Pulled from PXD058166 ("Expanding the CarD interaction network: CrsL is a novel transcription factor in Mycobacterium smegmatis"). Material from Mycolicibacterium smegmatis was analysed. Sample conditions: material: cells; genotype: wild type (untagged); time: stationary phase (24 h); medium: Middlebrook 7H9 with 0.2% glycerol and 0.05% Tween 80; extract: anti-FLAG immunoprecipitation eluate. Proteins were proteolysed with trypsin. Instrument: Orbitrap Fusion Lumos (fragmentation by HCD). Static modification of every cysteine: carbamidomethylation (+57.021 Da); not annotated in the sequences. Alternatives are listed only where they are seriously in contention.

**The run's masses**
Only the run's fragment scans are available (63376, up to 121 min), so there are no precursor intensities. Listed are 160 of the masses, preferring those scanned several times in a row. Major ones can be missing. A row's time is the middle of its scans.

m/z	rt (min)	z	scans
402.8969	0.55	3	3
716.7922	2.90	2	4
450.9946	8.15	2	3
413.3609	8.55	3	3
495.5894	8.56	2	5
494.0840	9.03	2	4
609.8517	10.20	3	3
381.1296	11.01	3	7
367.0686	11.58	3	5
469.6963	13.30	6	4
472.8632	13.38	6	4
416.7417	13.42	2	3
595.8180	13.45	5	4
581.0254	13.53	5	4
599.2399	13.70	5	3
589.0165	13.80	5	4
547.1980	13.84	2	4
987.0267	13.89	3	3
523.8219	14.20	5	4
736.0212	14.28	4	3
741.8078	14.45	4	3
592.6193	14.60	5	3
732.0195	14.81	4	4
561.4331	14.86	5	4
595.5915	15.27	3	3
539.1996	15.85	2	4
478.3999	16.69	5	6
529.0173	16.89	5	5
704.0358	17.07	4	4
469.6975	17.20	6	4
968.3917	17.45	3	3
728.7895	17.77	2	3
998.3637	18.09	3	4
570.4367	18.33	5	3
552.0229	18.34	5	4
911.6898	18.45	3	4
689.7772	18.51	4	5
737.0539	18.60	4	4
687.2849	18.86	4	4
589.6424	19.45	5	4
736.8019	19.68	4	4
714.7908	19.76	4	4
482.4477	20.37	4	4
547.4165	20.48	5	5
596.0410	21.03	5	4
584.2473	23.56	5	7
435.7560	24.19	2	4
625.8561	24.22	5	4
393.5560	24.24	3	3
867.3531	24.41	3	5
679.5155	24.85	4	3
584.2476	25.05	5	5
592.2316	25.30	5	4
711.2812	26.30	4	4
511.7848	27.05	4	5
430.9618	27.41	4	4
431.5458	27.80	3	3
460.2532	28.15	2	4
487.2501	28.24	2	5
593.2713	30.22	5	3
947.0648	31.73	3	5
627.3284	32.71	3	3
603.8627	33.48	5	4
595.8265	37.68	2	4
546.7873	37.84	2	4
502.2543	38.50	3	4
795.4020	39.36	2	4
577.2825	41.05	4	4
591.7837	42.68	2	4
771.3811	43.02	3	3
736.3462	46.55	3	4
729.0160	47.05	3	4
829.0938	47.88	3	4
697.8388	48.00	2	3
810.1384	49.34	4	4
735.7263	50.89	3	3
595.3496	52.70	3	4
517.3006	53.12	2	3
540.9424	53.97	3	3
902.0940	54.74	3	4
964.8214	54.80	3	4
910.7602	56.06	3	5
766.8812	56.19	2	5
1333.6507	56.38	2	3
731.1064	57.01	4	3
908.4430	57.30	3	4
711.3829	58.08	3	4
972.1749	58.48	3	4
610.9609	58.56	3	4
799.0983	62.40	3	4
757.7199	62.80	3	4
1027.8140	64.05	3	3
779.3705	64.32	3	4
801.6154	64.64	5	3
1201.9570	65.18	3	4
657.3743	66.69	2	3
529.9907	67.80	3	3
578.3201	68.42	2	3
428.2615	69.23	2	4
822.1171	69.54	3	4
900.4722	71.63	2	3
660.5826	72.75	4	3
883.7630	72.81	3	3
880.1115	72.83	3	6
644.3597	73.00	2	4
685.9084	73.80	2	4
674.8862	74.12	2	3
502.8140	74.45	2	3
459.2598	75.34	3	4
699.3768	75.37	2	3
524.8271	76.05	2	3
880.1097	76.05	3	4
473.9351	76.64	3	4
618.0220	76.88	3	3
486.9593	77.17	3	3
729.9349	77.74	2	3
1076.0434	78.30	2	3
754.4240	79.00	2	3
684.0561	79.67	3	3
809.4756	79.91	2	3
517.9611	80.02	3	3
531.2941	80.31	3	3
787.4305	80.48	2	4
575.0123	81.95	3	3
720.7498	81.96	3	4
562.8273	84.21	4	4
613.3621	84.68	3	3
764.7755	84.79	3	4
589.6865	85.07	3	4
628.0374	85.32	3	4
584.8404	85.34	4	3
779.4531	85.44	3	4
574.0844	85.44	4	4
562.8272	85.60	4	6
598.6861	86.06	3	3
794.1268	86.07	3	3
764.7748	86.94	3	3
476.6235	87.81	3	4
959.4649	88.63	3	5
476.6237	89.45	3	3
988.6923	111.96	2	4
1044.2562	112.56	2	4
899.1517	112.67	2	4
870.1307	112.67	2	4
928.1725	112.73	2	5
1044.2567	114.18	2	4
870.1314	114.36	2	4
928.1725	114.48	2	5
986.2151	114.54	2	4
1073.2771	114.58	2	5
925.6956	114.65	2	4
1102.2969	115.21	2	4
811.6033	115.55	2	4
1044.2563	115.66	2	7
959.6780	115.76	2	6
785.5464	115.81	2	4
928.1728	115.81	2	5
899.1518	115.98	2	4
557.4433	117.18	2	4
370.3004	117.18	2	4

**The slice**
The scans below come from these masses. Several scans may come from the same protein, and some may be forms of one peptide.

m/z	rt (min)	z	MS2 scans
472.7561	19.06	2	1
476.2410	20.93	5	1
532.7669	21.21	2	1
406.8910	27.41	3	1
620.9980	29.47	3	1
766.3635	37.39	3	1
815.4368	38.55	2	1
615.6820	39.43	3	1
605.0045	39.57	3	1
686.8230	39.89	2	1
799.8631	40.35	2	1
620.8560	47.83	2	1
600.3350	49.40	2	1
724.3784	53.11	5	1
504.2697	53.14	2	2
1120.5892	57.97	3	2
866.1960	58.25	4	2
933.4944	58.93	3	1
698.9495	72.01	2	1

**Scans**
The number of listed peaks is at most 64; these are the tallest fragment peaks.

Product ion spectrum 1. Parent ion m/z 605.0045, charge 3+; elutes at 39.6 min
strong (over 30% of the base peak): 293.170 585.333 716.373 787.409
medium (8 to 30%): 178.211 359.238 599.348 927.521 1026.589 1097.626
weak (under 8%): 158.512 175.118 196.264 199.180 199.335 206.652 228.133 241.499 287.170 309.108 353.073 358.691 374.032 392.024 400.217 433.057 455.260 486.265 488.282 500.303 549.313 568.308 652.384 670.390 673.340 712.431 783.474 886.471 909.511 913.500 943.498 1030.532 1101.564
Fragment matches:
- y1 +R, 175.12
- y3 +AL, 359.24
- y4 +E, 488.28
- y5 +P, 585.33
- y5^2, 293.17
- y6 +M, 716.37
- y6^2, 358.69
- y7 +A, 787.41
- y8 +V, 886.47
- y9 +G, 943.50
- y10 +S, 1030.53
- y11 +A, 1101.56
- b3 +AKS, 287.17
- b5 +AQ, 486.27
- b6 +I, 599.35
- b7 +L, 712.43
- b8 +A, 783.47
- b10 +SG, 927.52
- b11 +V, 1026.59
- b12 +A, 1097.63
- b12^2, 549.31
- y5-NH3, 568.31
- b10-H2O, 909.51
- b10-H2O^2, 455.26
- internal-GVA, 228.13
- internal-SAQI, 400.22
Proposed peptides: {"AKSAQILASGVAMPEALR": "near certain, 99%"}
Protein: Pyruvate dehydrogenase E1 component (aceE, A0R0B0)

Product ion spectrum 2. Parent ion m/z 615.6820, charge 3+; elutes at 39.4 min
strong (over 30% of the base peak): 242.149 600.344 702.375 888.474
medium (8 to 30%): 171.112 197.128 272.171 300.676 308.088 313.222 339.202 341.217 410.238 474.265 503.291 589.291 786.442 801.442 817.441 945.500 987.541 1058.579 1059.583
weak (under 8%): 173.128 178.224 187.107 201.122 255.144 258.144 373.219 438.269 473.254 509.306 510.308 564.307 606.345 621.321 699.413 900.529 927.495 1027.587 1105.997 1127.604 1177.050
Fragment matches:
- y5, 503.29
- y6 +P, 600.34
- y6^2, 300.68
- y7 +V, 699.41
- y8 +S, 786.44
- y10 +QL, 1027.59
- b2 +VT, 201.12
- b5 +EKY, 621.32
- b7 +PV, 817.44
- b8 +Q, 945.50
- b8^2, 473.25
- b9 +L, 1058.58
- b8-H2O, 927.50
- b10-H2O, 1127.60
- b10-H2O^2, 564.31
- a2, 173.13
- internal-AIG, 242.15
- internal-VQL, 341.22
- internal-PVQL, 438.27
- b9 isotope, 1059.58
Proposed peptides: {"VTEKYPVQLSVPSAIGR isolated at M+1": "near certain, 99%"}
Protein: Conserved exported protein (MSMEI_5543, I7FSZ7)

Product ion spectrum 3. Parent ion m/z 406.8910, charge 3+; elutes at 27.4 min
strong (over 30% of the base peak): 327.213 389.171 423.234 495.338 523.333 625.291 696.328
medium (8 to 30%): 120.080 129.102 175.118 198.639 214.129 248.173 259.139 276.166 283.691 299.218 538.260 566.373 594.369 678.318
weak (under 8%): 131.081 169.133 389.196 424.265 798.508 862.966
Fragment matches:
- y1 +R, 175.12
- y2 +T, 276.17
- y3 +F, 423.23
- y4 +D, 538.26
- y5 +S, 625.29
- y6 +A, 696.33
- b2 +GR, 214.13
- b3 +L, 327.21
- b4 +P, 424.27
- b5 +V, 523.33
- b6 +A, 594.37
- y2-NH3, 259.14
- y6-H2O, 678.32
- y7-H2O^2, 389.20
- a3, 299.22
- a5, 495.34
- a6, 566.37
- Imm-F, 120.08
Proposed peptides: {"GRLPVASDFTR": "near certain, 99%"}
Protein: Guanylate cyclase (MSMEI_5077, I7GDQ2)

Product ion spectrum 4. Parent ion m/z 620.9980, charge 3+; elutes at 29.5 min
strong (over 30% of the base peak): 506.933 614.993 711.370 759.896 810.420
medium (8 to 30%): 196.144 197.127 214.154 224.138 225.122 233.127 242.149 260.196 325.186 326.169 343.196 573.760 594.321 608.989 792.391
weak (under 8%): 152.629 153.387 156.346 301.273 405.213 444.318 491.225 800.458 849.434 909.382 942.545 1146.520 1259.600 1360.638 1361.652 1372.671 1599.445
Fragment matches:
- y2 +LK, 260.20
- y4 +AL, 444.32
- y10^2, 594.32
- y12^2 +YA, 711.37
- y13^2 +P, 759.90
- y13^3, 506.93
- y14^2 +T, 810.42
- b2 +QL, 242.15
- b3 +T, 343.20
- b2-H2O, 224.14
- b2-NH3, 225.12
- b3-H2O, 325.19
- b3-NH3, 326.17
- b14-H2O^2, 792.39
- a2, 214.15
- precursor-H2O^3, 614.99
Proposed peptides: {"QLTPYASREQENALLK": "very likely, 90%"}
Protein: Guanylate cyclase (MSMEI_5077, I7GDQ2)

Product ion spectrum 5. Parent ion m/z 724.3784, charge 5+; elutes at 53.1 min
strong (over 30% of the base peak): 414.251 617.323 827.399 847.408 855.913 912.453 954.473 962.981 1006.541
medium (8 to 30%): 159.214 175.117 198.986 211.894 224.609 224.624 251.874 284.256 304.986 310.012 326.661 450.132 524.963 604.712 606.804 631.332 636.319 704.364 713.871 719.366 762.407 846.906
Fragment matches:
- y1 +R, 175.12
- y7^2, 414.25
- y11^2, 617.32
- y13^2 +GF, 719.37
- y15^2 +TD, 827.40
- y16^2 +G, 855.91
- y17^2 +L, 912.45
- y18^2 +T, 962.98
- y16-H2O^2, 846.91
- y16-NH3^2, 847.41
- y18-NH3^2, 954.47
Proposed peptides: {"AVPEQIRPWVPGTYVTLGTDGFGFSDTRPAARR": "very likely, 90%"}
Protein: Pyruvate dehydrogenase E1 component (aceE, A0R0B0)

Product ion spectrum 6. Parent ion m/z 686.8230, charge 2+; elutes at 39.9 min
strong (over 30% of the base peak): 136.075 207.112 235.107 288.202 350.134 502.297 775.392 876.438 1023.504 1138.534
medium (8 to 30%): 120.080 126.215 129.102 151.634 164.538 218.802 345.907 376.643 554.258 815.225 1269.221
Fragment matches:
- y2 +IR, 288.20
- y4 +VD, 502.30
- y7 +SAD, 775.39
- y8 +T, 876.44
- y9 +F, 1023.50
- y10 +D, 1138.53
- b2 +YA, 235.11
- b3 +D, 350.13
- a2, 207.11
- Imm-F, 120.08
- Imm-Y, 136.08
Proposed peptides: {"YADFTSADVDIR": "near certain, 99%"}
Protein: DUF1707 domain-containing protein (MSMEG_5505, A0R3K5)

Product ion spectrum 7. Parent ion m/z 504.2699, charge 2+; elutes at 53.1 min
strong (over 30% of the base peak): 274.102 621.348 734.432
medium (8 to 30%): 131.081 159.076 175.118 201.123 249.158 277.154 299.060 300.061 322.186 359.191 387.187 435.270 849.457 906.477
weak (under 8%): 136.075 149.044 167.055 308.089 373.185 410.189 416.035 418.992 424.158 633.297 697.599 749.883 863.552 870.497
Fragment matches:
- y1 +R, 175.12
- y2 +F, 322.19
- y3 +L, 435.27
- y4 +W, 621.35
- y5 +I, 734.43
- y6 +D, 849.46
- y7 +G, 906.48
- b2 +TG, 159.08
- b3 +D, 274.10
- b4 +I, 387.19
- a2, 131.08
- a4, 359.19
Proposed peptides: {"TGDIWLFR": "near certain, 99%"}
Protein: Guanylate cyclase (MSMEI_5077, I7GDQ2)

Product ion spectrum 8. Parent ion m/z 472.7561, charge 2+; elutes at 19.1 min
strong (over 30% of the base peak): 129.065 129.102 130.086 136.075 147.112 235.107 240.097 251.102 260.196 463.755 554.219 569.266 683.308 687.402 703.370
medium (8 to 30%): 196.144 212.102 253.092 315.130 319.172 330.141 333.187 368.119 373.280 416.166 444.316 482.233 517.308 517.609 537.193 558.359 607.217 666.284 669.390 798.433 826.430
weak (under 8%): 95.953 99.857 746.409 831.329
Fragment matches:
- y1 +K, 147.11
- y2 +L, 260.20
- y3 +L, 373.28
- y4 +A, 444.32
- y5 +N, 558.36
- y6 +E, 687.40
- y1-H2O, 129.10
- y1-NH3, 130.09
- y6-H2O, 669.39
- y7-NH3, 798.43
- b2-H2O, 240.10
- b5-H2O, 554.22
- internal-ENA, 315.13
Proposed peptides: {"EQENALLK": "near certain, 99%"}
Protein: Guanylate cyclase (MSMEI_5077, I7GDQ2)

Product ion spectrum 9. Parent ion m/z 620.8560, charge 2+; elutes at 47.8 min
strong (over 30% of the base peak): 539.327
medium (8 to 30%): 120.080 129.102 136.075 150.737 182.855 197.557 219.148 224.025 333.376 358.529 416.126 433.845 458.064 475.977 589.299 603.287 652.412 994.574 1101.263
Fragment matches:
- y5, 539.33
- y6 +L, 652.41
- y9 +NDL, 994.57
- b5, 589.30
- a2, 219.15
- Imm-F, 120.08
Proposed peptides: {"FVNDLLPAPVR": "very likely, 90%"}
Protein: ER-bound oxygenase mpaB/mpaB'/Rubber oxygenase catalytic domain-containing protein (MSMEG_0613, A0QQ36)

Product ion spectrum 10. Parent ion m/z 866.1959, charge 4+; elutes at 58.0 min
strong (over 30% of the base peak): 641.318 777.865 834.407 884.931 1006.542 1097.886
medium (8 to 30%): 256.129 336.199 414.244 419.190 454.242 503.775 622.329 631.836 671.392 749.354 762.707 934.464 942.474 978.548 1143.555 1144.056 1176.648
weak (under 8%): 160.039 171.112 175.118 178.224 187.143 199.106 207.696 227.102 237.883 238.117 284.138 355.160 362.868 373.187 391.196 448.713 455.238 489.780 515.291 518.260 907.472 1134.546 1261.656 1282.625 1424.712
Against scan 5, this peptide measures about 156.10 Da lighter. Shared peaks include that scan's y1. Moved by the same mass, divided by the ion's charge: scan 5's y7^2 to 336.20 (y6^2 here), y13^2 to 641.32 (y12^2 here), y15^2 to 749.35 (y14^2 here), y16^2 to 777.87 (y15^2 here), y17^2 to 834.41 (y16^2 here).
Fragment matches:
- y1 +R, 175.12
- y4 +PAA, 414.24
- y6 +TR, 671.39
- y6^2, 336.20
- y12^2, 641.32
- y14^2 +TD, 749.35
- y15^2 +G, 777.87
- y16^2 +L, 834.41
- y17^2 +T, 884.93
- y18^2 +V, 934.46
- y22^2, 1143.56
- y22^3, 762.71
- y30^3, 1097.89
- b2 +AV, 171.11
- b10, 1176.65
- y22-H2O^2, 1134.55
- internal-PE-CO, 199.11
- internal-PE, 227.10
- internal-PGT-H2O, 238.12
- internal-PGT, 256.13
- internal-PW, 284.14
- internal-PEQ, 355.16
- internal-PGTY, 419.19
- internal-PGTYV, 518.26
- y22^2 isotope, 1144.06
Proposed peptides: {"AVPEQIRPWVPGTYVTLGTDGFGFSDTRPAAR": "very likely, 90%"}
Protein: Pyruvate dehydrogenase E1 component (aceE, A0R0B0)

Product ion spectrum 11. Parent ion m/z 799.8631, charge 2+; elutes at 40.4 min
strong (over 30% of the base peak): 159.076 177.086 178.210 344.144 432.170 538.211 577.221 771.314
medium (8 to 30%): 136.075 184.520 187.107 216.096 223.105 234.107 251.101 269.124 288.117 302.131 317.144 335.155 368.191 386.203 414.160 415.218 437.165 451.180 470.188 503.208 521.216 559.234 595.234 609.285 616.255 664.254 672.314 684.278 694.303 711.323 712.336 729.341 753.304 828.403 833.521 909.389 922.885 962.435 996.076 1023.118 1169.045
Fragment matches:
- y2 +SA, 177.09
- y3 +G, 234.11
- y4 +T, 335.16
- y6 +AD, 521.22
- y7 +Y, 684.28
- y8 +S, 771.31
- b3 +IDD, 344.14
- b7, 672.31
- b8 +G, 729.34
- b9 +V, 828.40
- y2-H2O, 159.08
- y3-H2O, 216.10
- y4-H2O, 317.14
- y5-H2O, 432.17
- y6-H2O, 503.21
- y8-H2O, 753.30
- y10-H2O, 909.39
- b8-H2O, 711.32
- internal-VS, 187.11
- internal-SY-CO, 223.11
- internal-SY, 251.10
- internal-ADT, 288.12
- internal-DVS, 302.13
- internal-SYAD, 437.17
- internal-YADT, 451.18
- Imm-Y, 136.08
Proposed peptides: {"IDDVSAAGVSYADTGSA": "near certain, 99%"}
Protein: Pyruvate dehydrogenase E1 component (aceE, A0R0B0)

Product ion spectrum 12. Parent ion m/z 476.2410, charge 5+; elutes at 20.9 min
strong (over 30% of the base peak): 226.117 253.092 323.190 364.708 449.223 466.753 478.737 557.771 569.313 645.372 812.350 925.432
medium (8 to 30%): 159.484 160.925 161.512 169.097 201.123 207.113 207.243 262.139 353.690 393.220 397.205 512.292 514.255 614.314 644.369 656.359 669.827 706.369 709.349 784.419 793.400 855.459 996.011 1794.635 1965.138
Fragment matches:
- y4, 512.29
- y5 +G, 569.31
- y6 +H, 706.37
- y6^2, 353.69
- y7 +S, 793.40
- y7^2, 397.21
- y8^2 +Y, 478.74
- y9^2 +A, 514.26
- y10^2 +S, 557.77
- y11^2 +I, 614.31
- b2 +LS, 201.12
- b8, 812.35
- b9 +L, 925.43
- y12-NH3^2, 669.83
- internal-PQ, 226.12
Proposed peptides: {"LSSSHGENLPQISAYSHGHTVR": "near certain, 99%"}
Protein: Conserved exported protein (MSMEI_5543, I7FSZ7)

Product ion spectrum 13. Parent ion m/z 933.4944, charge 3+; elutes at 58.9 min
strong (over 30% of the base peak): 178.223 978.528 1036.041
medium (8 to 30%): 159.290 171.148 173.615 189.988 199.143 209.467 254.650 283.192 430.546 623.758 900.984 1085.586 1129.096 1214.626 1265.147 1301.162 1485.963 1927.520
Fragment matches:
- y16^2, 978.53
- y17^2 +D, 1036.04
- y18^2 +V, 1085.59
- y19^2 +S, 1129.10
- y21^2 +GN, 1214.63
- y22^2 +T, 1265.15
- b2 +VV, 199.14
- a2, 171.15
Proposed peptides: {"VVATGNSVDGVWQQLLQGYQRPQVR": "very likely, 90%"}
Protein: Metallopeptidase, zinc binding (MSMEG_3000, A0QWN0)

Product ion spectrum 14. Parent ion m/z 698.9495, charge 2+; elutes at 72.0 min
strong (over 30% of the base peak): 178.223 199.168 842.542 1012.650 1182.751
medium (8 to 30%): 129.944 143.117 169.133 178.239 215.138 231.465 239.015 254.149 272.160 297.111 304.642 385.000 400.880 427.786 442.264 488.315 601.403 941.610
Fragment matches:
- y4, 488.32
- y5 +L, 601.40
- y7 +QL, 842.54
- y8 +V, 941.61
- y9 +A, 1012.65
- y11 +GL, 1182.75
- b2 +LT, 215.14
- b3 +G, 272.16
- b3-H2O, 254.15
Proposed peptides: {"LTGLAVQLLTLVR": "near certain, 99%"}
Protein: Conserved exported protein (MSMEI_5543, I7FSZ7)

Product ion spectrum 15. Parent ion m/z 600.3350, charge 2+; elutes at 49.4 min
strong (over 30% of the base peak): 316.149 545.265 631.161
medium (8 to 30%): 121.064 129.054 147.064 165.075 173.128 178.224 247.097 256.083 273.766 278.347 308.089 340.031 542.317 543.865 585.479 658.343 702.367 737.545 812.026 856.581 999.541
Fragment matches:
- y5, 545.27
- y6 +L, 658.34
- y9 +DIL, 999.54
- b3 +SLD, 316.15
- b5 +IL, 542.32
- a2, 173.13
Proposed peptides: {"SLDILLPDGTR": "very likely, 90%"}
Protein: D-lactate dehydrogenase (MSMEG_2492, A0QV92)

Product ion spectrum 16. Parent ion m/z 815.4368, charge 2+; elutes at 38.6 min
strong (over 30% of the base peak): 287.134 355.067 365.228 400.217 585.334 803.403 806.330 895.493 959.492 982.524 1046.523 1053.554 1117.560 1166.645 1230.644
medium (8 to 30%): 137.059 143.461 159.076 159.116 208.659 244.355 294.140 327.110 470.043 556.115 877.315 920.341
Fragment matches:
- y5, 585.33
- y7 +AM(+15.99), 803.40
- y9 +GV, 959.49
- y10 +S, 1046.52
- y11 +A, 1117.56
- y12 +L, 1230.64
- b2 +SA, 159.08
- b3 +Q, 287.13
- b4 +I, 400.22
- y9-CH4SO, 895.49
- y10-CH4SO, 982.52
- y12-CH4SO, 1166.65
Proposed peptides: {"SAQILASGVAM(+15.99)PEALR": "near certain, 99%"}
Protein: Pyruvate dehydrogenase E1 component (aceE, A0R0B0)

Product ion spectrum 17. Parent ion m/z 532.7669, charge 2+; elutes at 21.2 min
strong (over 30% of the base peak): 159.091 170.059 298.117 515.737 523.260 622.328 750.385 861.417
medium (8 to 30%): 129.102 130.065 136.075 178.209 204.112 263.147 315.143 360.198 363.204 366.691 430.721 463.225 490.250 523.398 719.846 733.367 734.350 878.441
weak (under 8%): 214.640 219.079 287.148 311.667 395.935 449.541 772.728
Fragment matches:
- y3 +GQR, 360.20
- y4 +Y, 523.26
- y5 +V, 622.33
- y5^2, 311.67
- y6 +Q, 750.39
- y7 +Q, 878.44
- b2 +WQ, 315.14
- y7-NH3, 861.42
- b2-NH3, 298.12
- a2, 287.15
- Imm-Y, 136.08
- Imm-W, 159.09
Proposed peptides: {"WQQVYGQR": "near certain, 99%"}
Protein: Guanylate cyclase (MSMEI_5077, I7GDQ2)

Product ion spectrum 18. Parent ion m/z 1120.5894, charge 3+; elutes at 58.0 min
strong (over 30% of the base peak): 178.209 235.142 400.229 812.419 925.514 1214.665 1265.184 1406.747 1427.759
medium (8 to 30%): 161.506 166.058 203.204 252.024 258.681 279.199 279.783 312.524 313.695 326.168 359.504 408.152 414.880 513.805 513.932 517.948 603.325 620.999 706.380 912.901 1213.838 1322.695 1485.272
Fragment matches:
- y3 +PQR, 400.23
- y7, 812.42
- y8 +I, 925.51
- y22^2, 1214.67
- y23^2 +T, 1265.18
- y24^2 +D, 1322.70
- y26^2 +PI, 1427.76
- a2, 235.14
- internal-PID, 326.17
Proposed peptides: {"VYENPIDTTVSVYRPNTTLAVTIPTVDPQR": "toss-up, 60%"}
Protein: Conserved exported protein (MSMEI_5543, I7FSZ7), if the peptide is right

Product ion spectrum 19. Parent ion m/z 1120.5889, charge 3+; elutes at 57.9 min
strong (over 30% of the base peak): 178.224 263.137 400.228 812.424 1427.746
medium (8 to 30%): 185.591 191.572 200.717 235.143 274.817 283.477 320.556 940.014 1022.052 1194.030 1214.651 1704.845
Fragment matches:
- y3 +PQR, 400.23
- y7, 812.42
- y17^2, 940.01
- y22^2, 1214.65
- y26^2, 1427.75
- b2 +VY, 263.14
- a2, 235.14
Proposed peptides: {"VYENPIDTTVSVYRPNTTLAVTIPTVDPQR": "toss-up, 60%"}
Protein: Conserved exported protein (MSMEI_5543, I7FSZ7), if the peptide is right

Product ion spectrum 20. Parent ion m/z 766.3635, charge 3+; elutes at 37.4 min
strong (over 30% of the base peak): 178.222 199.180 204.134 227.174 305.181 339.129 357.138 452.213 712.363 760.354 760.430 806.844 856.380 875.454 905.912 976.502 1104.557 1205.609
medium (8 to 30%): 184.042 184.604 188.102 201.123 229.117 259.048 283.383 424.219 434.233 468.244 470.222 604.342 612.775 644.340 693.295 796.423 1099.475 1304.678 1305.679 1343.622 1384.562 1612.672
Fragment matches:
- y2 +GK, 204.13
- y3 +T, 305.18
- y4 +Y, 468.24
- y6 +PF, 712.36
- y10^2, 612.78
- y11 +C, 1384.56
- y13 +EV, 1612.67
- y13^2, 806.84
- y14^2 +V, 856.38
- y15^2 +V, 905.91
- b4-NH3, 357.14
- b5-NH3, 470.22
- b8-H2O, 796.42
- a2, 188.10
- precursor-H2O^3, 760.35
Proposed peptides: {"QSGTIVVEVCSQCHPFYTGK": "very likely, 90%"}
Protein: Large ribosomal subunit protein bL31 (rpmE, A0R215)

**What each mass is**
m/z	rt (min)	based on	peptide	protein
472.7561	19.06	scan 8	EQENALLK	Guanylate cyclase (I7GDQ2)
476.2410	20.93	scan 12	LSSSHGENLPQISAYSHGHTVR	Conserved exported protein (I7FSZ7)
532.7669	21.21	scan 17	WQQVYGQR	Guanylate cyclase (I7GDQ2)
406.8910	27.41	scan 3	GRLPVASDFTR	Guanylate cyclase (I7GDQ2)
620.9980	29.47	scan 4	QLTPYASREQENALLK	Guanylate cyclase (I7GDQ2)
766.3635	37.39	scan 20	QSGTIVVEVCSQCHPFYTGK	rpmE
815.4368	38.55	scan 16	SAQILASGVAM(+15.99)PEALR	aceE
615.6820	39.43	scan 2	VTEKYPVQLSVPSAIGR isolated at M+1	Conserved exported protein (I7FSZ7)
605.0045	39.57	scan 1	AKSAQILASGVAMPEALR	aceE
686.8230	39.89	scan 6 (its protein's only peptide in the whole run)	YADFTSADVDIR	DUF1707 domain-containing protein (A0R3K5) (rests on one peptide)
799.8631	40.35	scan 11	IDDVSAAGVSYADTGSA	aceE
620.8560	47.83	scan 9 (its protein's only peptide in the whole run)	FVNDLLPAPVR	ER-bound oxygenase mpaB/mpaB'/Rubber oxygenase catalytic domain-containing protein (A0QQ36) (rests on one peptide)
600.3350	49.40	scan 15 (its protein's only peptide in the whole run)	SLDILLPDGTR	D-lactate dehydrogenase (A0QV92) (rests on one peptide)
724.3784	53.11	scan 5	AVPEQIRPWVPGTYVTLGTDGFGFSDTRPAARR	aceE
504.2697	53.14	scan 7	TGDIWLFR	Guanylate cyclase (I7GDQ2)
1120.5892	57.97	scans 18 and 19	VYENPIDTTVSVYRPNTTLAVTIPTVDPQR (uncertain)	Conserved exported protein (I7FSZ7), if the peptide is right
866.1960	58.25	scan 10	AVPEQIRPWVPGTYVTLGTDGFGFSDTRPAAR	aceE
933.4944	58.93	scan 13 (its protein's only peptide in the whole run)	VVATGNSVDGVWQQLLQGYQRPQVR	Metallopeptidase, zinc binding (A0QWN0) (rests on one peptide)
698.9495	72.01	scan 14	LTGLAVQLLTLVR	Conserved exported protein (I7FSZ7)

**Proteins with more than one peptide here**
- Scans 1, 5, 10, 11 and 16: 5 peptides of Pyruvate dehydrogenase E1 component (aceE, A0R0B0). These scans cover residues 759-776, 844-876 and 913-929 of its 929 residues.
- Scans 2, 12 and 14: 3 peptides of Conserved exported protein (MSMEI_5543, I7FSZ7). These scans cover residues 30-51, 77-93 and 133-145 of its 166 residues. Scans 18 and 19 may belong here too.
- Scans 3, 4, 7, 8 and 17: 5 peptides of Guanylate cyclase (MSMEI_5077, I7GDQ2). These scans cover residues 17-24, 90-97, 102-117 and 140-150 of its 231 residues.